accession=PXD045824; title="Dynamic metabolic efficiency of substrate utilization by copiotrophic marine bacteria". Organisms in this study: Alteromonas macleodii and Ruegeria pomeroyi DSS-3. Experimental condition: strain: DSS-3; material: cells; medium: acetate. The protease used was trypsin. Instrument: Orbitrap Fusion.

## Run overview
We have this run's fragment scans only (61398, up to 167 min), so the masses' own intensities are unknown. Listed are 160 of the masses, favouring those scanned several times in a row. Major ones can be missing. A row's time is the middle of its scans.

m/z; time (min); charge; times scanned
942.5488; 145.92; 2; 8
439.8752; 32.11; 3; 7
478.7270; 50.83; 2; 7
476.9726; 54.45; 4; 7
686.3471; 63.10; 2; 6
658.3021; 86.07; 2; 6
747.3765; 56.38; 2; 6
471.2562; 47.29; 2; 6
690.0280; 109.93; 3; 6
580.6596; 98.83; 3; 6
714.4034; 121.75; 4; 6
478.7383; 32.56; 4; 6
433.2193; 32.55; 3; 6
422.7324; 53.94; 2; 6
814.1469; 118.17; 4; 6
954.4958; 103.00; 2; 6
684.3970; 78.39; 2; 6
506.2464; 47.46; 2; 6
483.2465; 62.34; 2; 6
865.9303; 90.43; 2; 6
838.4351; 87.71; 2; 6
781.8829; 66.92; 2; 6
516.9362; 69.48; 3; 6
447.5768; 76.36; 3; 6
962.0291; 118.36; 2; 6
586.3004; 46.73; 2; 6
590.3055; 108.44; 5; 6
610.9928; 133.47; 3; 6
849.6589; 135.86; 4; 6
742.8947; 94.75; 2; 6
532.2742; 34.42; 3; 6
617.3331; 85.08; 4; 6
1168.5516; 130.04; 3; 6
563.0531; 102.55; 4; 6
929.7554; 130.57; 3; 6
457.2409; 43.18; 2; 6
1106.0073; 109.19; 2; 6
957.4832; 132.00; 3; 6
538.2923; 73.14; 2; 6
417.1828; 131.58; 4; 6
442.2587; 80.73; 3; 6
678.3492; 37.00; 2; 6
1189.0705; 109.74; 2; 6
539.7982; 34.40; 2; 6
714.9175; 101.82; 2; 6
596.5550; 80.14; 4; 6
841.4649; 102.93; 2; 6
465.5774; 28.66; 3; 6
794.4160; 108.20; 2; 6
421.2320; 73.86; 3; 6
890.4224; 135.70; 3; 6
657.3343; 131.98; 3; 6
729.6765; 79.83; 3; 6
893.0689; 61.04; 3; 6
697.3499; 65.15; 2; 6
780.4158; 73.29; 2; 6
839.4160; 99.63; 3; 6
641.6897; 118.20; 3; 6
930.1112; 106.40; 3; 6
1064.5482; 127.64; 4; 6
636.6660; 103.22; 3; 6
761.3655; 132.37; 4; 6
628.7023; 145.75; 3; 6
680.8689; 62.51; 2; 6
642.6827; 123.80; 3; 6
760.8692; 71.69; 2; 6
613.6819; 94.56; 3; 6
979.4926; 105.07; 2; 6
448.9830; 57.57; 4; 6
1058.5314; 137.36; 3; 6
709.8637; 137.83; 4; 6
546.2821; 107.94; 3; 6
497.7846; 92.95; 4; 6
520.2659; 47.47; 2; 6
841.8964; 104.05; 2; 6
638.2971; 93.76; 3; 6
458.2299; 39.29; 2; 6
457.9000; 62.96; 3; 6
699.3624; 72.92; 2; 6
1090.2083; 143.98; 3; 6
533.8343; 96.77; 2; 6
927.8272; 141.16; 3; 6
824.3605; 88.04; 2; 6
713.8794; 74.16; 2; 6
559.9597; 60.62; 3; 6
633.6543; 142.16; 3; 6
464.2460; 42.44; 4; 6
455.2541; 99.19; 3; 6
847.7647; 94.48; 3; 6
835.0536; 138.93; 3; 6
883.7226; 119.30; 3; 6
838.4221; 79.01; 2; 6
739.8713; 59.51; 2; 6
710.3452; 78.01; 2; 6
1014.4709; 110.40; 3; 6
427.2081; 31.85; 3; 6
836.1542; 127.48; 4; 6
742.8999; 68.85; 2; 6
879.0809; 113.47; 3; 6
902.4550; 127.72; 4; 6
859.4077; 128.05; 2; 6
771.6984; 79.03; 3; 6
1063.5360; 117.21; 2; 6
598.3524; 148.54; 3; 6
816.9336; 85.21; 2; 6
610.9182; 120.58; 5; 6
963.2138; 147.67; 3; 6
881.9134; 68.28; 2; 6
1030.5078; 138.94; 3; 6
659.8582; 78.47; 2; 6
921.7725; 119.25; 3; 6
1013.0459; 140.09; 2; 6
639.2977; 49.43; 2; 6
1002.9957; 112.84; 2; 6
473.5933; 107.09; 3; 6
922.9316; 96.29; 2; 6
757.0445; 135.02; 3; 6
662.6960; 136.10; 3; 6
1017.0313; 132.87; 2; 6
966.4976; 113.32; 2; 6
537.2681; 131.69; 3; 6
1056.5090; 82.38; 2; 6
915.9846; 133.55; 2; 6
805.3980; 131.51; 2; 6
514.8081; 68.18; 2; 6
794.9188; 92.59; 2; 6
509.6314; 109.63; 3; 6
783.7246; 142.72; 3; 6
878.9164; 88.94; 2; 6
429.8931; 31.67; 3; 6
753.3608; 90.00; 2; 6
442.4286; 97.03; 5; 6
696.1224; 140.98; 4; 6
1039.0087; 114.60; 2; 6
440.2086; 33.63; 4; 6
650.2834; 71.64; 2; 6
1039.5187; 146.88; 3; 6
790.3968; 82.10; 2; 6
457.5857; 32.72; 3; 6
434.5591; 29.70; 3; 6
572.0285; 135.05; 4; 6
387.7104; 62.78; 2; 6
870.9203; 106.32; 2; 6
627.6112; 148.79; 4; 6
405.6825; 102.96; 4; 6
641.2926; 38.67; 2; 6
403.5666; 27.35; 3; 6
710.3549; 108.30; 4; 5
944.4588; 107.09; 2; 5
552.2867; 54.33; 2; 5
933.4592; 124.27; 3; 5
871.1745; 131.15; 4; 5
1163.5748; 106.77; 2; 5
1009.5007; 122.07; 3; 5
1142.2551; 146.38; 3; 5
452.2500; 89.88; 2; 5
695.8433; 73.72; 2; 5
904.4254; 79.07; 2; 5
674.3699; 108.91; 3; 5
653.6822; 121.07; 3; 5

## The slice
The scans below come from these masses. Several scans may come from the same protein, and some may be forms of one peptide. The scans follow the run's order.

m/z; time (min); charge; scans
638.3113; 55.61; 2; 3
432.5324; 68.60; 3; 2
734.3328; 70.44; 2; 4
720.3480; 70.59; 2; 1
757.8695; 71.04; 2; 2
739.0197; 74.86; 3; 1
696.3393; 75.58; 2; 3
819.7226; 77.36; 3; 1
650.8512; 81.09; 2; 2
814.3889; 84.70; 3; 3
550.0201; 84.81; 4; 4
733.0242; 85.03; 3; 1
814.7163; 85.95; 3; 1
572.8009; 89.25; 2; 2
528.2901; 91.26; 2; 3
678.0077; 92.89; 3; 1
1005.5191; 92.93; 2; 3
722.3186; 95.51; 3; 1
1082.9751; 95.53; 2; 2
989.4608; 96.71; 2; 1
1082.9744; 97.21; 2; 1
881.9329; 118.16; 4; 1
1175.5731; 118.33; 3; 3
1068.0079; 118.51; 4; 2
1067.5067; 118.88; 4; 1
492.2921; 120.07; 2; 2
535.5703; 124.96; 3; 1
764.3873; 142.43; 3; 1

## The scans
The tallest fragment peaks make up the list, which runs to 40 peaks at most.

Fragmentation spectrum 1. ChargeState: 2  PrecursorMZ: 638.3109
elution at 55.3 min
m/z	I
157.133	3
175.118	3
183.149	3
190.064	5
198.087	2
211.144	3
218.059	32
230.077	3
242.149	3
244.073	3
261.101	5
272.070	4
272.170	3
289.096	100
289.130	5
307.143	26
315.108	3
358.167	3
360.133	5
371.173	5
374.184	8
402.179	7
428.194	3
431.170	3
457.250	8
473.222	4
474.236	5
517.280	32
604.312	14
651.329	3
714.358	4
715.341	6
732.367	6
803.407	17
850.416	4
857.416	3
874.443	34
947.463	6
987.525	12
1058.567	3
Top hit: C[Carbamidomethyl]GAIAAQSPIC[Carbamidomethyl]K (99%)
Source protein: Phosphoribosylformylglycinamidine synthase subunit PurQ (purQ, Q5LS78)
Fragment matches:
* 183.149 = int. PI-CO
* 190.064 = a_2
* 211.144 = int. PI
* 218.059 = b_2
* 242.149 = int. GAI
* 261.101 = a_3
* 289.096 = b_3
* 289.130 = y_2-H2O
* 307.143 = y_2
* 371.173 = int. PIC[Carbamidomethyl]
* 374.184 = a_4
* 402.179 = b_4
* 473.222 = b_5
* 517.280 = y_4
* 604.312 = y_5
* 714.358 = y_6-H2O
* 715.341 = y_6-NH3
* 732.367 = y_6
* 803.407 = y_7
* 857.416 = y_8-NH3
* 874.443 = y_8
* 987.525 = y_9
* 1058.567 = y_10

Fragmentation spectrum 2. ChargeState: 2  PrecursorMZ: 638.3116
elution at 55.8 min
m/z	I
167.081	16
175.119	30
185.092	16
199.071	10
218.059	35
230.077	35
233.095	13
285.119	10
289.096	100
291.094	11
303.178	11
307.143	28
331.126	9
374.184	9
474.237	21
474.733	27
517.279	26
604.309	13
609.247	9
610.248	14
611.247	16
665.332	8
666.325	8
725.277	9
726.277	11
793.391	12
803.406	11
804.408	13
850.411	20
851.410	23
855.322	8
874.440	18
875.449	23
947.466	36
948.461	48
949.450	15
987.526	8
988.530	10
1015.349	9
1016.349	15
The same precursor as scan 1 and at about the same time. The peaks in common include that scan's b_2, b_3, y_2, y_4, y_5, y_7, y_8 and y_9.
Top hit: C[Carbamidomethyl]GAIAAQSPIC[Carbamidomethyl]K (99%)
Source protein: Phosphoribosylformylglycinamidine synthase subunit PurQ (purQ, Q5LS78)
Fragment matches:
* 218.059 = b_2
* 289.096 = b_3
* 307.143 = y_2
* 517.279 = y_4
* 604.309 = y_5
* 803.406 = y_7
* 874.440 = y_8
* 987.526 = y_9

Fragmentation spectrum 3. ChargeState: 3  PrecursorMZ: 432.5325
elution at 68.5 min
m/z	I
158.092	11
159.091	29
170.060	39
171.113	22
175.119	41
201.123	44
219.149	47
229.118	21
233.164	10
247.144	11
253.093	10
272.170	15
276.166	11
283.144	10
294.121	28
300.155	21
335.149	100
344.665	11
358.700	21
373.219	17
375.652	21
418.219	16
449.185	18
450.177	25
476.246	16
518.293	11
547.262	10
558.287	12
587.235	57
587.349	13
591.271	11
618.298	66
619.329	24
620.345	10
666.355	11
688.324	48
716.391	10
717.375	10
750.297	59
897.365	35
Top hit: VADLFYHDC[Carbamidomethyl]R (99%)
Source protein: Esterase EstC, putative (SPOA0433, Q5LKE8)
Fragment matches:
* 158.092 = y_1-NH3
* 171.113 = b_2
* 175.119 = y_1
* 201.123 = int. DL-CO
* 229.118 = int. DL
* 253.093 = int. HD
* 294.121 = y_4++
* 300.155 = int. ADL
* 335.149 = y_2
* 375.652 = y_5++
* 449.185 = y_6++
* 450.177 = y_3
* 587.235 = y_4
* 750.297 = y_5
* 897.365 = y_6

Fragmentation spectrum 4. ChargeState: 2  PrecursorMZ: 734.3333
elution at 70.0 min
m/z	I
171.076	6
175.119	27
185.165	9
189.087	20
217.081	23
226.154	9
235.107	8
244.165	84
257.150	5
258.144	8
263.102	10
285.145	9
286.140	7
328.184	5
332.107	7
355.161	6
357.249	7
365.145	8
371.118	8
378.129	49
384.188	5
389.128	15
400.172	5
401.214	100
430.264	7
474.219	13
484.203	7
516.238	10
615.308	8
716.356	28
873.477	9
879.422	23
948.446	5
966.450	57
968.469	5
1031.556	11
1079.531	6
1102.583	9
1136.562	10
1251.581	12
Top hit: SEDGLSYTVDPER (99%)
Source protein: Esterase EstC, putative (SPOA0433, Q5LKE8)
Fragment matches:
* 175.119 = y_1
* 189.087 = a_2
* 217.081 = b_2
* 258.144 = int. GLS
* 286.140 = int. DGL
* 332.107 = b_3
* 371.118 = b_4-H2O
* 384.188 = y_3-NH3
* 389.128 = b_4
* 401.214 = y_3
* 484.203 = b_5-H2O
* 516.238 = y_4
* 615.308 = y_5
* 716.356 = y_6
* 879.422 = y_7
* 948.446 = y_8-H2O
* 966.450 = y_8
* 1079.531 = y_9
* 1136.562 = y_10
* 1251.581 = y_11

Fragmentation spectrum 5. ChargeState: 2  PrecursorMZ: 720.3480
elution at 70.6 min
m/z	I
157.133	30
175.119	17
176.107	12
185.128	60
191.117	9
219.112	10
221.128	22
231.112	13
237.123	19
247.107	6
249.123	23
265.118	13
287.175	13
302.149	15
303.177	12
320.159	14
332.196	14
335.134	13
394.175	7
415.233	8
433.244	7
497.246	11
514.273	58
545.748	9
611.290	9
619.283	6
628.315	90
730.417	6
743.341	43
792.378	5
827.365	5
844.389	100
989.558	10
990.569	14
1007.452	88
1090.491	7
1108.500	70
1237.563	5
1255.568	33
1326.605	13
Top hit: IAFTYTDNPNGAR (99%)
Source protein: Phosphoribosylformylglycinamidine synthase subunit PurQ (purQ, Q5LS78)
Fragment matches:
* 157.133 = a_2
* 175.119 = y_1
* 185.128 = b_2
* 191.117 = int. AF-CO
* 219.112 = int. AF
* 221.128 = int. FT-CO
* 231.112 = int. FT-H2O
* 237.123 = int. TY-CO
* 247.107 = int. TY-H2O
* 249.123 = int. FT
* 265.118 = int. TY
* 302.149 = int. AFT-H2O
* 303.177 = y_3
* 320.159 = int. AFT
* 332.196 = b_3
* 415.233 = b_4-H2O
* 433.244 = b_4
* 497.246 = y_5-NH3
* 514.273 = y_5
* 545.748 = y_10-H2O++
* 611.290 = y_6-NH3
* 619.283 = y_11-H2O++
* 628.315 = y_6
* 743.341 = y_7
* 827.365 = y_8-NH3
* 844.389 = y_8
* 1007.452 = y_9
* 1090.491 = y_10-H2O
* 1108.500 = y_10
* 1237.563 = y_11-H2O
* 1255.568 = y_11
* 1326.605 = y_12

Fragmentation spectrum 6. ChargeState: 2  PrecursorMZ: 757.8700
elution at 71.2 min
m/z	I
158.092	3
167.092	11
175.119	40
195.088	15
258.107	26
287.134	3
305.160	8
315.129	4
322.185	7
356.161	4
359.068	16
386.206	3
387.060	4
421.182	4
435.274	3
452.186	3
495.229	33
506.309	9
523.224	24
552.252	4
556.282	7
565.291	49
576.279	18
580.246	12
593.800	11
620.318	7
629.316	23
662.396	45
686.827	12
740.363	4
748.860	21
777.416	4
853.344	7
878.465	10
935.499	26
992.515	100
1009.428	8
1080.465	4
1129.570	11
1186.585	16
Top hit: AADAGHGGTDGVALFR (99%)
Source protein: Phosphoribosylformylglycinamidine synthase subunit PurQ (purQ, Q5LS78)
Fragment matches:
* 158.092 = y_1-NH3
* 167.092 = int. GH-CO
* 175.119 = y_1
* 195.088 = int. GH
* 258.107 = b_3
* 305.160 = y_2-NH3
* 315.129 = int. ADAG
* 322.185 = y_2
* 435.274 = y_3
* 495.229 = a_6
* 506.309 = y_4
* 523.224 = b_6
* 552.252 = a_7
* 556.282 = y_11-H2O++
* 565.291 = y_11++
* 580.246 = b_7
* 593.800 = y_12++
* 620.318 = y_13-H2O++
* 629.316 = y_13++
* 662.396 = y_6
* 686.827 = y_14++
* 748.860 = p-H2O++
* 777.416 = y_7
* 853.344 = b_10
* 878.465 = y_8
* 935.499 = y_9
* 992.515 = y_10
* 1009.428 = b_12
* 1080.465 = b_13
* 1129.570 = y_11
* 1186.585 = y_12

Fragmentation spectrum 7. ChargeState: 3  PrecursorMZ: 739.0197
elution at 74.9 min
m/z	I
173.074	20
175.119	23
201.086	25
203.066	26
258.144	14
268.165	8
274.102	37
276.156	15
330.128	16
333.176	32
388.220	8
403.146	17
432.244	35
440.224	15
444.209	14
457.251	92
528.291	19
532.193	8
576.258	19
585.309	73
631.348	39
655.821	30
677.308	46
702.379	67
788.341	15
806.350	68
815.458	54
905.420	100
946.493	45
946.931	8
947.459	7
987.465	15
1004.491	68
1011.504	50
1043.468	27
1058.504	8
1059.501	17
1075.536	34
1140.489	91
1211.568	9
Top hit: unknown

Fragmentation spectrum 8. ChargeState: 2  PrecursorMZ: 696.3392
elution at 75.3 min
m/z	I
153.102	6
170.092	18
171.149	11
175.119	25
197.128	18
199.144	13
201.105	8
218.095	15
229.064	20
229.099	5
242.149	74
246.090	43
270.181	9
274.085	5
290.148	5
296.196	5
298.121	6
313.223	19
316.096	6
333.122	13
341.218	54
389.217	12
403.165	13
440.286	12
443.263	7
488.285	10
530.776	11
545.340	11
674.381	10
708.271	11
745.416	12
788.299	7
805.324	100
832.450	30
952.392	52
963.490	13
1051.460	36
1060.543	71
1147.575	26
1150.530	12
Top hit: AAVVVFPGSNC[Carbamidomethyl]DR (99%)
Source protein: Phosphoribosylformylglycinamidine synthase subunit PurQ (purQ, Q5LS78)
Fragment matches:
* 171.149 = int. VV-CO
* 175.119 = y_1
* 199.144 = int. VV
* 242.149 = b_3
* 270.181 = int. AVV
* 290.148 = y_2
* 313.223 = a_4
* 341.218 = b_4
* 403.165 = y_7++
* 440.286 = b_5
* 443.263 = int. VVFP
* 708.271 = y_6
* 788.299 = y_7-NH3
* 805.324 = y_7
* 952.392 = y_8
* 1051.460 = y_9
* 1150.530 = y_10
Further peaks fit a co-eluting peptide: NMSPMSAEATVVR, 2+, precursor 696.83. Ions: b_2 246.090, b_3 333.122, y_5 545.340, y_6 674.381, y_7 745.416, y_8 832.450, y_9 963.490, y_10 1060.543, y_11 1147.575

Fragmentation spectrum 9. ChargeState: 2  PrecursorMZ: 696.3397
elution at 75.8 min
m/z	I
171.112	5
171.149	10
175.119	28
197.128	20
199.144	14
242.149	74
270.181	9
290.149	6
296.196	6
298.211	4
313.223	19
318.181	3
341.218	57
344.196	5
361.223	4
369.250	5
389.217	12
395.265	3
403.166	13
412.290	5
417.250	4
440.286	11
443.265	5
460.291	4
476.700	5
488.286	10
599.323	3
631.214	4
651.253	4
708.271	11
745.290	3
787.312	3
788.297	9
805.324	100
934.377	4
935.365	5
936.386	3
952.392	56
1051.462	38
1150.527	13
Same precursor as scan 8. Recurring here: scan 8's y_1, y_2, y_6, y_7, y_7++, y_8, y_9 and y_10.
Top hit: AAVVVFPGSNC[Carbamidomethyl]DR (99%)
Source protein: Phosphoribosylformylglycinamidine synthase subunit PurQ (purQ, Q5LS78)
Fragment matches:
* 171.112 = int. AV
* 171.149 = int. VV-CO
* 175.119 = y_1
* 199.144 = int. VV
* 242.149 = b_3
* 270.181 = int. AVV
* 290.149 = y_2
* 298.211 = int. VVV
* 313.223 = a_4
* 341.218 = b_4
* 344.196 = int. VFP
* 369.250 = int. AVVV
* 403.166 = y_7++
* 412.290 = a_5
* 440.286 = b_5
* 443.265 = int. VVFP
* 476.700 = y_8++
* 631.214 = int. PGSNC[Carbamidomethyl]D
* 651.253 = y_5
* 708.271 = y_6
* 787.312 = y_7-H2O
* 788.297 = y_7-NH3
* 805.324 = y_7
* 934.377 = y_8-H2O
* 935.365 = y_8-NH3
* 952.392 = y_8
* 1051.462 = y_9
* 1150.527 = y_10

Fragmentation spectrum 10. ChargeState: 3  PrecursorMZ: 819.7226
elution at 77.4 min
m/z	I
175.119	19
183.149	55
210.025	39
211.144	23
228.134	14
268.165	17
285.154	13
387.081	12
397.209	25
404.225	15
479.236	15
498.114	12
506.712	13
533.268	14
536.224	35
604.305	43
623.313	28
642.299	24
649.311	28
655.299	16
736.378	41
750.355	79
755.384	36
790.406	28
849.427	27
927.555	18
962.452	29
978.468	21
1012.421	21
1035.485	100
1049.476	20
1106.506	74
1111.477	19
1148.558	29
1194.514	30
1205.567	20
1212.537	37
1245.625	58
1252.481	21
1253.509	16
Top hit: AVNM[Oxidation]PSHGSDVTPIGEVTLNSC[Carbamidomethyl]R (99%)
Source protein: Esterase EstC, putative (SPOA0433, Q5LKE8)
Fragment matches:
* 175.119 = y_1
* 183.149 = int. PI-CO
* 211.144 = int. PI
* 228.134 = int. LN
* 268.165 = int. PIG
* 285.154 = b_3
* 397.209 = int. PIGE
* 506.712 = b_10++
* 536.224 = y_4
* 623.313 = y_11++
* 649.311 = y_5
* 655.299 = b_13++
* 750.355 = y_6
* 849.427 = y_7
* 978.468 = y_8
* 1012.421 = b_10
* 1035.485 = y_9
* 1111.477 = b_11
* 1148.558 = y_10
* 1194.514 = b_12-H2O
* 1212.537 = b_12
* 1245.625 = y_11

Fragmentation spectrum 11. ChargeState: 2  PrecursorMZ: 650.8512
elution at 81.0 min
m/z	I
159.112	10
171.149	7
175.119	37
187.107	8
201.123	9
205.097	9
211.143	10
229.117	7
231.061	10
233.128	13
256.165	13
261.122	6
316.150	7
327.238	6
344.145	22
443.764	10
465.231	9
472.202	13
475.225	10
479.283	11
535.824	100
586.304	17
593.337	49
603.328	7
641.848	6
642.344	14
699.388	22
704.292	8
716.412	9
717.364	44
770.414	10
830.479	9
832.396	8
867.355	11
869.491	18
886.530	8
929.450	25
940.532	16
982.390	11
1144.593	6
Top hit: DDIAGILSANRR (99%)
Source protein: Phosphoribosylformylglycinamidine synthase subunit PurQ (purQ, Q5LS78)
Fragment matches:
* 175.119 = y_1
* 201.123 = int. LS
* 229.117 = int. DI
* 231.061 = b_2
* 316.150 = a_3
* 344.145 = b_3
* 443.764 = y_8++
* 472.202 = b_5
* 479.283 = y_9++
* 535.824 = y_10++
* 586.304 = y_5-NH3
* 593.337 = y_11++
* 603.328 = y_5
* 641.848 = p-H2O++
* 699.388 = y_6-NH3
* 716.412 = y_6
* 869.491 = y_8-NH3
* 940.532 = y_9-NH3

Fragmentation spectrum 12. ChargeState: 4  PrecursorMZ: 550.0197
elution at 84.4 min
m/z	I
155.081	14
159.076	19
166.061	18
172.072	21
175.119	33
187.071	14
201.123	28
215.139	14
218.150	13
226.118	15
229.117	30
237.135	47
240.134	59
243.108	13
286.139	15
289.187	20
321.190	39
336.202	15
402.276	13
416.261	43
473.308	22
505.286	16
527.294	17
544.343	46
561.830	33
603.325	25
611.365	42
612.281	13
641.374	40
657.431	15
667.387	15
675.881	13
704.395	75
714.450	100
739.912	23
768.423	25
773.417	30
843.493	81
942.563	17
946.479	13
Top hit: VHVMNSSHSPFFADPQGLAR (90%)
Source protein: Esterase EstC, putative (SPOA0433, Q5LKE8)
Fragment matches:
* 175.119 = y_1
* 237.135 = b_2
* 321.190 = y_6++
* 336.202 = b_3
* 416.261 = y_4
* 527.294 = y_5-NH3
* 612.281 = b_11++
* 641.374 = y_6
Further peaks fit a co-eluting peptide: GTVEGLAALAAK, 2+, precursor 550.82. Ions: b_2 159.076, y_2 218.150, y_3 289.187, y_5 473.308, y_6 544.343, y_7 657.431, y_8 714.450, y_9 843.493, y_10 942.563

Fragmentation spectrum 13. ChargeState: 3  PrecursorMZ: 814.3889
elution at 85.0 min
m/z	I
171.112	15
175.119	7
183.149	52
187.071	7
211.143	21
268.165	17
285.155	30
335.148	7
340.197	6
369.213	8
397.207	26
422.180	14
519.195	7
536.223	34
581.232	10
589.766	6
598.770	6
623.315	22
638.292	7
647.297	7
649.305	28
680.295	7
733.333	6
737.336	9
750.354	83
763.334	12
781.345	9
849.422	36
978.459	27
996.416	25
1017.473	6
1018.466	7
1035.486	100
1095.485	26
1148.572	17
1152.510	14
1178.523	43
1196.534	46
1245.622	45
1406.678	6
Relative to scan 10, this peptide measures about 16.00 Da lighter. Recurring here: scan 10's y_5, y_6, y_7, y_8, y_9, y_10, y_11 and y_11++. Shifted by that mass, divided by the ion's charge: that scan's b_10 to 996.416, b_11 to 1095.485, b_12 to 1196.534, b_13++ to 647.297.
Top hit: AVNMPSHGSDVTPIGEVTLNSC[Carbamidomethyl]R (99%)
Source protein: Esterase EstC, putative (SPOA0433, Q5LKE8)
Fragment matches:
* 171.112 = b_2
* 175.119 = y_1
* 183.149 = int. PI-CO
* 187.071 = int. GE
* 211.143 = int. PI
* 268.165 = int. PIG
* 285.155 = b_3
* 335.148 = y_2
* 369.213 = int. TPIG
* 397.207 = int. PIGE
* 422.180 = y_3
* 519.195 = y_4-NH3
* 536.223 = y_4
* 581.232 = int. PSHGSD
* 589.766 = b_12-H2O++
* 598.770 = b_12++
* 623.315 = y_11++
* 638.292 = b_13-H2O++
* 647.297 = b_13++
* 649.305 = y_5
* 733.333 = y_6-NH3
* 737.336 = b_7
* 750.354 = y_6
* 849.422 = y_7
* 978.459 = y_8
* 996.416 = b_10
* 1017.473 = y_9-H2O
* 1018.466 = y_9-NH3
* 1035.486 = y_9
* 1095.485 = b_11
* 1148.572 = y_10
* 1178.523 = b_12-H2O
* 1196.534 = b_12
* 1245.622 = y_11
* 1406.678 = b_14

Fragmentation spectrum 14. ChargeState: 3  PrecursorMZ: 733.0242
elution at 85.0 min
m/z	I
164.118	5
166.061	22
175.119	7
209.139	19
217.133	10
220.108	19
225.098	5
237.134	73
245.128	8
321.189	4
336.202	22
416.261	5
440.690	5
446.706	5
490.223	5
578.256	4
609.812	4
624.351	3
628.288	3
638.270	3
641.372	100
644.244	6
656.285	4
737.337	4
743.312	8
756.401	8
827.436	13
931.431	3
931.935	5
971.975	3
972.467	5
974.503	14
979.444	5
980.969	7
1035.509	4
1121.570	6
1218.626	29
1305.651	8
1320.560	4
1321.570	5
The same neutral mass as scan 12, in a different charge state. The peaks in common include that scan's b_2, b_3, y_1, y_4, y_6 and y_6++.
Top hit: VHVMNSSHSPFFADPQGLAR (99%)
Source protein: Esterase EstC, putative (SPOA0433, Q5LKE8)
Fragment matches:
* 175.119 = y_1
* 209.139 = a_2
* 217.133 = int. PF-CO
* 225.098 = int. SH
* 237.134 = b_2
* 245.128 = int. PF
* 321.189 = y_6++
* 336.202 = b_3
* 416.261 = y_4
* 446.706 = b_8++
* 490.223 = b_9++
* 578.256 = int. PFFAD
* 609.812 = y_11++
* 624.351 = y_6-NH3
* 641.372 = y_6
* 737.337 = b_7-H2O
* 756.401 = y_7
* 827.436 = y_8
* 931.431 = y_17++
* 931.935 = y_17++ 13C
* 974.503 = y_9
* 979.444 = b_9
* 980.969 = y_18++
* 1121.570 = y_10
* 1218.626 = y_11
* 1305.651 = y_12

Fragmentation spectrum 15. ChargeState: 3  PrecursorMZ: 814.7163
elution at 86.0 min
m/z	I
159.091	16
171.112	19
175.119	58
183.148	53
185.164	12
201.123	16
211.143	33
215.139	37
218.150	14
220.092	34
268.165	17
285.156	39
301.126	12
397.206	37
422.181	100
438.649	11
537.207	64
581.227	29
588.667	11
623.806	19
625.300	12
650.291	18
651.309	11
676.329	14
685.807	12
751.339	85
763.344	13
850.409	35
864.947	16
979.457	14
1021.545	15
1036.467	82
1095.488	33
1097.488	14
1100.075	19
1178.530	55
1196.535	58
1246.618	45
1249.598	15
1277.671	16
Relative to scan 13, the neutral mass is about 0.98 Da heavier. Recurring here: scan 13's b_2, b_3, b_11, b_12, y_1 and y_3. Moved by the same mass: scan 13's y_4 to 537.207, y_5 to 650.291, y_6 to 751.339, y_7 to 850.409, y_8 to 979.457.
Top hit: AVNMPSHGSDVTPIGEVTLN[Deamidated]SC[Carbamidomethyl]R (99%)
Source protein: Esterase EstC, putative (SPOA0433, Q5LKE8)
Fragment matches:
* 171.112 = b_2
* 175.119 = y_1
* 183.148 = int. PI-CO
* 201.123 = int. VT
* 211.143 = int. PI
* 215.139 = int. TL
* 268.165 = int. PIG
* 285.156 = b_3
* 397.206 = int. PIGE
* 422.181 = y_3
* 537.207 = y_4
* 581.227 = int. PSHGSD
* 623.806 = y_11++
* 650.291 = y_5
* 751.339 = y_6
* 850.409 = y_7
* 979.457 = y_8
* 1036.467 = y_9
* 1095.488 = b_11
* 1178.530 = b_12-H2O
* 1196.535 = b_12
* 1246.618 = y_11

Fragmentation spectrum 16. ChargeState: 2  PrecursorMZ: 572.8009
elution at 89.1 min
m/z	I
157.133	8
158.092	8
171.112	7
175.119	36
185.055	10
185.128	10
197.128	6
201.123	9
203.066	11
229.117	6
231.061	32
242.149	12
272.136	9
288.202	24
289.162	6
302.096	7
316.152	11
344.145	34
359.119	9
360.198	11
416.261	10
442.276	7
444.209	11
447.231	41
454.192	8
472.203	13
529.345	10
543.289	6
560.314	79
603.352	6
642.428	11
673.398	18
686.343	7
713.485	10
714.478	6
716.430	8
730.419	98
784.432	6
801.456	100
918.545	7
Against scan 11, this peptide measures about 156.10 Da lighter. The peaks in common include scan 11's b_2, b_3, b_5 and y_1. Shifted by that mass: scan 11's y_5 to 447.231 (y_4 here), y_6 to 560.314 (y_5 here).
Top hit: DDIAGILSANR (99%)
Source protein: Phosphoribosylformylglycinamidine synthase subunit PurQ (purQ, Q5LS78)
Fragment matches:
* 157.133 = int. IA-CO
* 158.092 = y_1-NH3
* 171.112 = int. GI
* 175.119 = y_1
* 185.128 = int. IA
* 201.123 = int. LS
* 203.066 = a_2
* 229.117 = int. DI
* 231.061 = b_2
* 242.149 = int. IAG
* 272.136 = y_2-NH3
* 289.162 = y_2
* 316.152 = a_3
* 344.145 = b_3
* 360.198 = y_3
* 444.209 = a_5
* 447.231 = y_4
* 454.192 = b_5-H2O
* 472.203 = b_5
* 543.289 = y_5-NH3
* 560.314 = y_5
* 673.398 = y_6
* 730.419 = y_7
* 784.432 = y_8-NH3
* 801.456 = y_8

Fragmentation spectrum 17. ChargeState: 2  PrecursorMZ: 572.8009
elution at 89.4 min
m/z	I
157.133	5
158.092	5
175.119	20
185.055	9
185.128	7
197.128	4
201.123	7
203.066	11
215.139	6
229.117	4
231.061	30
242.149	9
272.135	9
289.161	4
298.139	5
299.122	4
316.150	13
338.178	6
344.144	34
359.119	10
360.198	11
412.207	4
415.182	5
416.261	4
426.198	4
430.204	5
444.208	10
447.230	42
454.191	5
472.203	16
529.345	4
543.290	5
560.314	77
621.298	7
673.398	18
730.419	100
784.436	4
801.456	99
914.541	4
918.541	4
Same precursor as scan 16 and at about the same time. The peaks in common include scan 16's y_1, y_2, y_3, y_4, y_5, y_6, y_7 and y_8.
Top hit: DDIAGILSANR (99%)
Source protein: Phosphoribosylformylglycinamidine synthase subunit PurQ (purQ, Q5LS78)
Fragment matches:
* 157.133 = int. IA-CO
* 158.092 = y_1-NH3
* 175.119 = y_1
* 185.128 = int. IA
* 201.123 = int. LS
* 203.066 = a_2
* 229.117 = int. DI
* 231.061 = b_2
* 242.149 = int. IAG
* 272.135 = y_2-NH3
* 289.161 = y_2
* 316.150 = a_3
* 344.144 = b_3
* 360.198 = y_3
* 415.182 = b_4
* 430.204 = y_4-NH3
* 444.208 = a_5
* 447.230 = y_4
* 454.191 = b_5-H2O
* 472.203 = b_5
* 543.290 = y_5-NH3
* 560.314 = y_5
* 673.398 = y_6
* 730.419 = y_7
* 784.436 = y_8-NH3
* 801.456 = y_8
* 914.541 = y_9

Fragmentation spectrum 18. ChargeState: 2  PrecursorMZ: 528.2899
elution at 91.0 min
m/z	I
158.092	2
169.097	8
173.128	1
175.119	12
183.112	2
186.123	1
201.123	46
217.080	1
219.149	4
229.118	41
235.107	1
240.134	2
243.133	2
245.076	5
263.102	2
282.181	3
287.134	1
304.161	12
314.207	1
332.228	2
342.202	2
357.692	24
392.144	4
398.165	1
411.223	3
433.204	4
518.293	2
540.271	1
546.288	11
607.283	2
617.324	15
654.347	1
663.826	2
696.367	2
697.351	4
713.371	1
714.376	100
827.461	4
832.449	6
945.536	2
Top hit: DLIPALEER (99%)
Source protein: Esterase EstC, putative (SPOA0433, Q5LKE8)
Fragment matches:
* 158.092 = y_1-NH3
* 169.097 = int. PA
* 175.119 = y_1
* 201.123 = a_2
* 229.118 = b_2
* 243.133 = int. LE
* 282.181 = int. IPA
* 287.134 = y_2-NH3
* 304.161 = y_2
* 314.207 = a_3
* 342.202 = b_3
* 357.692 = y_6++
* 411.223 = int. PALE
* 433.204 = y_3
* 546.288 = y_4
* 617.324 = y_5
* 696.367 = y_6-H2O
* 697.351 = y_6-NH3
* 714.376 = y_6
* 827.461 = y_7
Further peaks fit a co-eluting peptide: VFDEFIGGSLGEGKK, 3+, precursor 528.27. Ions: y_3 332.228, y_5 518.293, y_9 832.449, y_10 945.536

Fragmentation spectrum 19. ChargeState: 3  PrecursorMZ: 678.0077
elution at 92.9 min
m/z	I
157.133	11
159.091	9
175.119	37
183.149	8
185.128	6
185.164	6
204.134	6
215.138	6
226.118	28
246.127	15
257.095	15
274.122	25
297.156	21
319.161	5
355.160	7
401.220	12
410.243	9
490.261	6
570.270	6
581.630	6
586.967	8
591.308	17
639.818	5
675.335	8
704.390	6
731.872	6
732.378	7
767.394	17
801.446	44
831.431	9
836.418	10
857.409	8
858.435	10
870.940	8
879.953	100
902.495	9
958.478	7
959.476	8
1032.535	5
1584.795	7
Top hit: LC[Carbamidomethyl]PQAIAPQETPLTLSDR with a sodium ion in place of a proton (+21.982 Da) (unlocalised) (90%)
Source protein: Esterase EstC, putative (SPOA0433, Q5LKE8)
Fragment matches:
* 157.133 = int. AI-CO
* 175.119 = y_1
* 185.128 = int. AI
* 215.138 = int. LT
* 226.118 = int. PQ
* 246.127 = a_2
* 274.122 = b_2
* 297.156 = int. PQA
* 490.261 = y_4
* 570.270 = b_5
* 586.967 = y_16+++
* 591.308 = y_5
* 639.818 = y_11++
* 675.335 = y_12++
* 704.390 = y_6
* 731.872 = y_13++
* 732.378 = y_13++ 13C
* 767.394 = y_14++
* 801.446 = y_7
* 831.431 = y_15++
* 870.940 = y_16-H2O++
* 879.953 = y_16++
* 902.495 = y_8

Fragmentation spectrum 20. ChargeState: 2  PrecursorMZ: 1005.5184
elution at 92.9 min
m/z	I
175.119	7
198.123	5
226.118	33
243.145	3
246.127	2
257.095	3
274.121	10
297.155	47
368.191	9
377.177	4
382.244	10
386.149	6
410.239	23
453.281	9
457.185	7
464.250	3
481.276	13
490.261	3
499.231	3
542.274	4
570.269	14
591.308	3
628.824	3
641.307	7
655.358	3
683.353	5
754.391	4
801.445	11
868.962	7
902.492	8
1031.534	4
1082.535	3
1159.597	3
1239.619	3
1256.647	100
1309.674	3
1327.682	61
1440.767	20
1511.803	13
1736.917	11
Relative to scan 19, the neutral mass is about 21.98 Da lighter. Shared peaks include that scan's b_2, b_5, y_1, y_4, y_5, y_7 and y_8. Shifted by that mass, divided by the ion's charge: that scan's y_11++ to 628.824, y_16++ to 868.962.
Top hit: LC[Carbamidomethyl]PQAIAPQETPLTLSDR (99%)
Source protein: Esterase EstC, putative (SPOA0433, Q5LKE8)
Fragment matches:
* 175.119 = y_1
* 198.123 = int. PQ-CO
* 226.118 = int. PQ
* 246.127 = a_2
* 274.121 = b_2
* 297.155 = int. PQA
* 377.177 = y_3
* 386.149 = int. C[Carbamidomethyl]PQ
* 410.239 = int. PQAI
* 457.185 = int. C[Carbamidomethyl]PQA
* 481.276 = int. PQAIA
* 490.261 = y_4
* 499.231 = b_4
* 542.274 = a_5
* 570.269 = b_5
* 591.308 = y_5
* 628.824 = y_11++
* 655.358 = a_6
* 683.353 = b_6
* 754.391 = b_7
* 801.445 = y_7
* 868.962 = y_16++
* 902.492 = y_8
* 1031.534 = y_9
* 1159.597 = y_10
* 1239.619 = y_11-NH3
* 1256.647 = y_11
* 1309.674 = y_12-H2O
* 1327.682 = y_12
* 1440.767 = y_13
* 1511.803 = y_14
* 1736.917 = y_16

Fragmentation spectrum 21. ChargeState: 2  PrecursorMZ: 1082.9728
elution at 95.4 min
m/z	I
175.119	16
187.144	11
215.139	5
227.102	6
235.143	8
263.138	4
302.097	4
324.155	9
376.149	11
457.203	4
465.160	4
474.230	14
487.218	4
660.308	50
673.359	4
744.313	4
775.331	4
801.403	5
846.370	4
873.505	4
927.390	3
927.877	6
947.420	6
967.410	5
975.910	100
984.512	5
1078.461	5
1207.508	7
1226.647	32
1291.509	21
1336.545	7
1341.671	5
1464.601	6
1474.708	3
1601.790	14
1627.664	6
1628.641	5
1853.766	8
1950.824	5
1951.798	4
Top hit: TIPPEYQEEMTADWPSDR (99%)
Source protein: Esterase EstC, putative (SPOA0433, Q5LKE8)
Fragment matches:
* 175.119 = y_1
* 187.144 = a_2
* 215.139 = b_2
* 227.102 = int. PE
* 324.155 = int. PPE
* 457.203 = y_4-NH3
* 474.230 = y_4
* 487.218 = int. PPEY
* 660.308 = y_5
* 744.313 = int. PPEYQE
* 775.331 = y_6
* 846.370 = y_7
* 927.390 = y_15++
* 947.420 = y_8
* 975.910 = y_16++
* 1078.461 = y_9
* 1207.508 = y_10
* 1336.545 = y_11
* 1464.601 = y_12
* 1627.664 = y_13
* 1853.766 = y_15
* 1950.824 = y_16

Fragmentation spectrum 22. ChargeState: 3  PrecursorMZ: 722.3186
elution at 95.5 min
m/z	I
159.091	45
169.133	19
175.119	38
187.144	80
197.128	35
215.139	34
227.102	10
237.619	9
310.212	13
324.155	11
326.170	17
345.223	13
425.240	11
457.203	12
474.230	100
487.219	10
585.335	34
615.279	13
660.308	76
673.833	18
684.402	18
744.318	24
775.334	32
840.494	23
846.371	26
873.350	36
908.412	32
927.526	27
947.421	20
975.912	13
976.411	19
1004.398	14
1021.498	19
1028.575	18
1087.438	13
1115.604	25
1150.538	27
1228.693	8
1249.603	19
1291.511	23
The same neutral mass as scan 21, at another charge and at about the same time. Recurring here: that scan's b_2, y_1, y_4, y_5, y_6, y_7, y_8 and y_16++.
Top hit: TIPPEYQEEMTADWPSDR (90%)
Source protein: Esterase EstC, putative (SPOA0433, Q5LKE8)
Fragment matches:
* 159.091 = immonium W
* 175.119 = y_1
* 187.144 = a_2
* 197.128 = b_2-H2O
* 215.139 = b_2
* 227.102 = int. PE
* 237.619 = y_4++
* 324.155 = int. PPE
* 457.203 = y_4-NH3
* 474.230 = y_4
* 487.219 = int. PPEY
* 615.279 = int. PPEYQ
* 660.308 = y_5
* 744.318 = int. PPEYQE
* 775.334 = y_6
* 846.371 = y_7
* 947.421 = y_8
* 975.912 = y_16++
* 976.411 = y_16++ 13C

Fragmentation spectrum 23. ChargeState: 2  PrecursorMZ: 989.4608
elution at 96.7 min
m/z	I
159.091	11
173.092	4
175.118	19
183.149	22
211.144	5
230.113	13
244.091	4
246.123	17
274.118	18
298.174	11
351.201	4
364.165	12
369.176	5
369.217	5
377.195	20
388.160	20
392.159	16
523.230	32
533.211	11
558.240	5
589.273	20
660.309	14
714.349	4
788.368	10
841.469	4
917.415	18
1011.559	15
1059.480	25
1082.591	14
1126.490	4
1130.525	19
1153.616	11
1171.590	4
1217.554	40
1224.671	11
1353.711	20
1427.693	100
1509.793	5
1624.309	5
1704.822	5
Top hit: SWGGYPISAAAEQAPDAMR (99%)
Source protein: Esterase EstC, putative (SPOA0433, Q5LKE8)
Fragment matches:
* 159.091 = immonium W
* 175.118 = y_1
* 183.149 = int. PI-CO
* 211.144 = int. PI
* 230.113 = int. SAA
* 246.123 = a_2
* 274.118 = b_2
* 298.174 = int. PIS
* 377.195 = y_3
* 388.160 = b_4
* 533.211 = b_5-H2O
* 589.273 = y_5
* 660.309 = y_6
* 714.349 = y_14++
* 788.368 = y_7
* 917.415 = y_8
* 1059.480 = y_10
* 1130.525 = y_11
* 1217.554 = y_12
* 1427.693 = y_14

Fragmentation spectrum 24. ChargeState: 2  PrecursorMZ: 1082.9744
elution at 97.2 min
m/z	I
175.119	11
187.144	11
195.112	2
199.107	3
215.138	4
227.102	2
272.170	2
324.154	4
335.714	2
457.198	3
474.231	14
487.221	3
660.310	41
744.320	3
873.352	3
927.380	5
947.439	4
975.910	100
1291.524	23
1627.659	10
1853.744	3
The same neutral mass as scan 22, in a different charge state, but 2 min later. The peaks in common include that scan's b_2, y_1, y_4, y_5 and y_16++.
Top hit: TIPPEYQEEMTADWPSDR (90%)
Source protein: Esterase EstC, putative (SPOA0433, Q5LKE8)
Fragment matches:
* 175.119 = y_1
* 187.144 = a_2
* 195.112 = int. PP
* 199.107 = int. PE-CO
* 215.138 = b_2
* 227.102 = int. PE
* 324.154 = int. PPE
* 457.198 = y_4-NH3
* 474.231 = y_4
* 487.221 = int. PPEY
* 660.310 = y_5
* 744.320 = int. PPEYQE
* 927.380 = y_15++
* 975.910 = y_16++
* 1627.659 = y_13
* 1853.744 = y_15

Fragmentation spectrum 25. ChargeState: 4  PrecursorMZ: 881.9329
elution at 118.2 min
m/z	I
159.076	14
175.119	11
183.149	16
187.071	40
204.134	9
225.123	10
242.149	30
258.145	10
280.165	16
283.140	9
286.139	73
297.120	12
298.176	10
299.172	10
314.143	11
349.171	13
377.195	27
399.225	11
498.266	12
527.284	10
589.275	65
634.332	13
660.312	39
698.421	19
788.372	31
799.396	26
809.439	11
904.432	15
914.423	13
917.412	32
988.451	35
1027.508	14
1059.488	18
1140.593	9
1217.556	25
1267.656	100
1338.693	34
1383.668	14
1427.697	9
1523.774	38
Against scan 23, the neutral mass is about 1546.80 Da heavier. The peaks in common include scan 23's y_3, y_5, y_6, y_7, y_8, y_10, y_12 and y_14.
Top hit: DAVLGASTPDTLIVGHSWGGYPISAAAEQAPDAMR (90%)
Source protein: Esterase EstC, putative (SPOA0433, Q5LKE8)
Fragment matches:
* 159.076 = a_2
* 175.119 = y_1
* 187.071 = b_2
* 242.149 = int. LGA
* 258.145 = a_3
* 280.165 = int. PIS-H2O
* 286.139 = b_3
* 298.176 = int. PIS
* 377.195 = y_3
* 399.225 = b_4
* 527.284 = b_6
* 589.275 = y_5
* 660.312 = y_6
* 788.372 = y_7
* 917.412 = y_8
* 988.451 = y_9
* 1059.488 = y_10
* 1217.556 = y_12
* 1427.697 = y_14

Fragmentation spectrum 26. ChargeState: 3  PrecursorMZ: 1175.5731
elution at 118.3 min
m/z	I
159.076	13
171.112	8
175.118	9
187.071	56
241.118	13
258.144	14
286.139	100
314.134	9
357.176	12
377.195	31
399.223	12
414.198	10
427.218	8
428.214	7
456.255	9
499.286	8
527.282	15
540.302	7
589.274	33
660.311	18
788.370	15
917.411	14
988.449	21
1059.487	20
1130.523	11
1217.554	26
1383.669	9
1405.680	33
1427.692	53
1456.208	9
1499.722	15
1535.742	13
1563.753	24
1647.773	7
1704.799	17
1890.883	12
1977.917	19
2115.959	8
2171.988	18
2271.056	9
Same neutral mass as scan 25, in a different charge state and at about the same time. Shared peaks include scan 25's y_5, y_6, y_7, y_8, y_9, y_10, y_12 and y_14.
Top hit: DAVLGASTPDTLIVGHSWGGYPISAAAEQAPDAMR (99%)
Source protein: Esterase EstC, putative (SPOA0433, Q5LKE8)
Fragment matches:
* 159.076 = a_2
* 171.112 = int. AV
* 175.118 = y_1
* 187.071 = b_2
* 258.144 = a_3
* 286.139 = b_3
* 314.134 = int. TPD
* 357.176 = int. ASTP
* 377.195 = y_3
* 399.223 = b_4
* 427.218 = int. PDTL
* 499.286 = a_6
* 527.282 = b_6
* 540.302 = int. PDTLI
* 589.274 = y_5
* 660.311 = y_6
* 788.370 = y_7
* 917.411 = y_8
* 988.449 = y_9
* 1059.487 = y_10
* 1130.523 = y_11
* 1217.554 = y_12
* 1405.680 = y_27++
* 1427.692 = y_14
* 1456.208 = y_28++
* 1499.722 = y_29++
* 1563.753 = y_31++
* 1647.773 = y_16
* 1704.799 = y_17
* 1890.883 = y_18
* 1977.917 = y_19
* 2171.988 = y_21
* 2271.056 = y_22

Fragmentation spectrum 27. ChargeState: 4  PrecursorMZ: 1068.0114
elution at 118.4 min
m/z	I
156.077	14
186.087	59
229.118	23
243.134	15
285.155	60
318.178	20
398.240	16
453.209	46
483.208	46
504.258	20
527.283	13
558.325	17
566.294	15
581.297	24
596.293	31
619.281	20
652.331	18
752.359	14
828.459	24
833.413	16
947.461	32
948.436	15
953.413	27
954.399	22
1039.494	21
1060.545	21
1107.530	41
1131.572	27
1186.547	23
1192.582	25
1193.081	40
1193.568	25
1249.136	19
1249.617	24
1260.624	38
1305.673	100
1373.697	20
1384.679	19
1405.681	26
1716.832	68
Top hit: VETSNSVFTEGYNAGDVIGIPIAHHDGNYYADDETLAALK via the M+2 peak (55%); alternatively none of these (45%)
Source protein: Phosphoribosylformylglycinamidine synthase subunit PurQ (purQ, Q5LS78), if the peptide is right
Fragment matches:
* 229.118 = b_2
* 596.293 = y_11-H2O++
* 948.436 = b_9-NH3
* 1107.530 = y_20++
* 1192.582 = y_22++
* 1193.081 = y_22++ 13C
* 1384.679 = y_26++

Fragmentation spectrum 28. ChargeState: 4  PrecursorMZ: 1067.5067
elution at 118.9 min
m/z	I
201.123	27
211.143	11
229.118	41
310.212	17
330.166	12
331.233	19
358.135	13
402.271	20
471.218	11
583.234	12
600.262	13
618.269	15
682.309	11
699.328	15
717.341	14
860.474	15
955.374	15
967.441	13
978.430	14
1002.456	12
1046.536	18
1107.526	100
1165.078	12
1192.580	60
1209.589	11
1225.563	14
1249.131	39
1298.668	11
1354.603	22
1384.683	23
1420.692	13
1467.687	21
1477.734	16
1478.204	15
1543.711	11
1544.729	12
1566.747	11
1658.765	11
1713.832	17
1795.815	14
Top hit: VETSNSVFTEGYNAGDVIGIPIAHHDGNYYADDETLAALK (90%)
Source protein: Phosphoribosylformylglycinamidine synthase subunit PurQ (purQ, Q5LS78)
Fragment matches:
* 201.123 = a_2
* 211.143 = int. IP
* 229.118 = b_2
* 330.166 = b_3
* 331.233 = y_3
* 358.135 = int. NAGD
* 402.271 = y_4
* 600.262 = b_6-H2O
* 618.269 = b_6
* 699.328 = b_7-H2O
* 717.341 = b_7
* 860.474 = y_8
* 1002.456 = y_18++
* 1046.536 = y_10
* 1107.526 = y_20++
* 1192.580 = y_22++
* 1209.589 = y_11
* 1249.131 = y_23++
* 1298.668 = y_24++
* 1384.683 = y_26++
* 1543.711 = y_14
* 1658.765 = y_15
* 1795.815 = y_16

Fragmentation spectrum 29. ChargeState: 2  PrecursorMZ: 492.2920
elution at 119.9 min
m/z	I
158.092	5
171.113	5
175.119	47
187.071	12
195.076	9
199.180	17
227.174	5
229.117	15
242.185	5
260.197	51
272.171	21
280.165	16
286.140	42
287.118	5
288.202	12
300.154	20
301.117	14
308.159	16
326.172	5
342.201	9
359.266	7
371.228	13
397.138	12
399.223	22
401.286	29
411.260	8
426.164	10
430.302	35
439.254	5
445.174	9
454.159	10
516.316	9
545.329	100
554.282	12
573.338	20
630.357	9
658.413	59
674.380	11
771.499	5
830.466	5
Top hit: [Gln->pyro-Glu]-QTLLDAVIK (99%)
Source protein: Esterase EstC, putative (SPOA0433, Q5LKE8)
Fragment matches:
* 171.113 = int. AV
* 187.071 = int. DA
* 195.076 = b_2-H2O
* 199.180 = int. LL-CO
* 227.174 = int. LL
* 229.117 = int. LD
* 242.185 = y_2-H2O
* 260.197 = y_2
* 286.140 = int. DAV
* 300.154 = int. LDA
* 308.159 = b_3-H2O
* 326.172 = b_3
* 342.201 = int. LLD
* 359.266 = y_3
* 399.223 = int. LDAV
* 411.260 = a_4
* 430.302 = y_4
* 439.254 = b_4
* 545.329 = y_5
* 554.282 = b_5
* 658.413 = y_6
* 771.499 = y_7

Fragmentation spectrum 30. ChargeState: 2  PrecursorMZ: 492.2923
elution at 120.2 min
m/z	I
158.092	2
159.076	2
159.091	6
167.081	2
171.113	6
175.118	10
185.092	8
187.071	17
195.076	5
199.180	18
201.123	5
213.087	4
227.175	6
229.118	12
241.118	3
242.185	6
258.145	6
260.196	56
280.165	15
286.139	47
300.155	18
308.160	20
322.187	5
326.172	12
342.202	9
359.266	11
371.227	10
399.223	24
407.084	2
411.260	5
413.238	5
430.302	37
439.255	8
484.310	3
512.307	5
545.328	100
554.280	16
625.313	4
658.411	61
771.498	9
Same precursor as scan 29 and at about the same time. The peaks in common include that scan's b_4, b_5, y_2, y_3, y_4, y_5, y_6 and y_7.
Top hit: [Gln->pyro-Glu]-QTLLDAVIK (99%)
Source protein: Esterase EstC, putative (SPOA0433, Q5LKE8)
Fragment matches:
* 159.076 = int. DA-CO
* 171.113 = int. AV
* 185.092 = a_2
* 187.071 = int. DA
* 195.076 = b_2-H2O
* 199.180 = int. LL-CO
* 201.123 = int. LD-CO
* 213.087 = b_2
* 227.175 = int. LL
* 229.118 = int. LD
* 242.185 = y_2-H2O
* 260.196 = y_2
* 286.139 = int. DAV
* 300.155 = int. LDA
* 308.160 = b_3-H2O
* 326.172 = b_3
* 342.202 = int. LLD
* 359.266 = y_3
* 399.223 = int. LDAV
* 411.260 = a_4
* 413.238 = int. LLDA
* 430.302 = y_4
* 439.255 = b_4
* 545.328 = y_5
* 554.280 = b_5
* 625.313 = b_6
* 658.411 = y_6
* 771.498 = y_7

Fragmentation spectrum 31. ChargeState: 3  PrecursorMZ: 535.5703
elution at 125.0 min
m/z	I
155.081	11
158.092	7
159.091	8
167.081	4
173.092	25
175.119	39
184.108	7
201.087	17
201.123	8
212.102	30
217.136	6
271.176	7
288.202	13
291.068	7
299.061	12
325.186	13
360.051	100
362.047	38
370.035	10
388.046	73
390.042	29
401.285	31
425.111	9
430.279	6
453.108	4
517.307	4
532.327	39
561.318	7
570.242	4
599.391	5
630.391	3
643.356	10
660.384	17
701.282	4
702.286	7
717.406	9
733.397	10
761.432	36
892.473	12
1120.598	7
Top hit: unassigned

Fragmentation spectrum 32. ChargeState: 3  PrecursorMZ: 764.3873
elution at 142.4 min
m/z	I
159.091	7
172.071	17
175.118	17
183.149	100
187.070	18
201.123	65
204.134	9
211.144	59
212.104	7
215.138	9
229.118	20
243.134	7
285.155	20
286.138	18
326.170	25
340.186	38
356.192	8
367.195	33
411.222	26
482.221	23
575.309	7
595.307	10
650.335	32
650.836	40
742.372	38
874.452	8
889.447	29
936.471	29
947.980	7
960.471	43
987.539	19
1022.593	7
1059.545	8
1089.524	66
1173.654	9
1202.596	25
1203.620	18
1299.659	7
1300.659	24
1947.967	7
Top hit: unassigned

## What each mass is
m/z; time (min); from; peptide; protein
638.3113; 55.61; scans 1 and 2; C[Carbamidomethyl]GAIAAQSPIC[Carbamidomethyl]K; purQ
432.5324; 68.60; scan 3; VADLFYHDC[Carbamidomethyl]R; Esterase EstC, putative (Q5LKE8)
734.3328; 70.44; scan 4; SEDGLSYTVDPER; Esterase EstC, putative (Q5LKE8)
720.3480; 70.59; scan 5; IAFTYTDNPNGAR; purQ
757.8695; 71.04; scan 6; AADAGHGGTDGVALFR; purQ
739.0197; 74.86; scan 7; unlabelled; -
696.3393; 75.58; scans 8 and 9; AAVVVFPGSNC[Carbamidomethyl]DR; purQ
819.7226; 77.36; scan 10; AVNM[Oxidation]PSHGSDVTPIGEVTLNSC[Carbamidomethyl]R; Esterase EstC, putative (Q5LKE8)
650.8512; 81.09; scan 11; DDIAGILSANRR; purQ
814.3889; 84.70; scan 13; AVNMPSHGSDVTPIGEVTLNSC[Carbamidomethyl]R; Esterase EstC, putative (Q5LKE8)
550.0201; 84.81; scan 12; VHVMNSSHSPFFADPQGLAR; Esterase EstC, putative (Q5LKE8)
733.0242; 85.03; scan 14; VHVMNSSHSPFFADPQGLAR; Esterase EstC, putative (Q5LKE8)
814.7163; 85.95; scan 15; AVNMPSHGSDVTPIGEVTLN[Deamidated]SC[Carbamidomethyl]R; Esterase EstC, putative (Q5LKE8)
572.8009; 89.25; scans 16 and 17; DDIAGILSANR; purQ
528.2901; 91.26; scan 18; DLIPALEER; Esterase EstC, putative (Q5LKE8)
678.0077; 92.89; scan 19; LC[Carbamidomethyl]PQAIAPQETPLTLSDR and a sodium ion in place of a proton (+21.982 Da), position not fixed by the fragments; Esterase EstC, putative (Q5LKE8)
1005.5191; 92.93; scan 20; LC[Carbamidomethyl]PQAIAPQETPLTLSDR; Esterase EstC, putative (Q5LKE8)
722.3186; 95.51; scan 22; TIPPEYQEEMTADWPSDR; Esterase EstC, putative (Q5LKE8)
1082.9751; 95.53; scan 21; TIPPEYQEEMTADWPSDR; Esterase EstC, putative (Q5LKE8)
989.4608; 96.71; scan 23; SWGGYPISAAAEQAPDAMR; Esterase EstC, putative (Q5LKE8)
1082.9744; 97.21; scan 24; TIPPEYQEEMTADWPSDR; Esterase EstC, putative (Q5LKE8)
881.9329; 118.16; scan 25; DAVLGASTPDTLIVGHSWGGYPISAAAEQAPDAMR; Esterase EstC, putative (Q5LKE8)
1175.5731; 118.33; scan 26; DAVLGASTPDTLIVGHSWGGYPISAAAEQAPDAMR; Esterase EstC, putative (Q5LKE8)
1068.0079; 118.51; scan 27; VETSNSVFTEGYNAGDVIGIPIAHHDGNYYADDETLAALK via the M+2 peak (uncertain); purQ, if the peptide is right
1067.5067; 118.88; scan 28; VETSNSVFTEGYNAGDVIGIPIAHHDGNYYADDETLAALK; purQ
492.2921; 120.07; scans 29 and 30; [Gln->pyro-Glu]-QTLLDAVIK; Esterase EstC, putative (Q5LKE8)
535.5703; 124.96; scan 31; unlabelled; -
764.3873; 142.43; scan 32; unlabelled; -

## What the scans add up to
- Scans 1, 2, 5, 6, 8, 9, 11, 16, 17 and 28: 7 peptides of Phosphoribosylformylglycinamidine synthase subunit PurQ (purQ, Q5LS78). These scans cover residues 3-15, 59-70, 119-158, 163-187 and 198-213 of its 222 residues. Scan 27 may belong here too.
- Scans 3, 4, 10, 12, 13, 14, 15, 18, 19, 20, 21, 22, 23, 24, 25, 26, 29 and 30: 10 peptides of Esterase EstC, putative (SPOA0433, Q5LKE8). These scans cover residues 19-27, 33-90, 116-147, 158-175 and 191-228 of its 237 residues.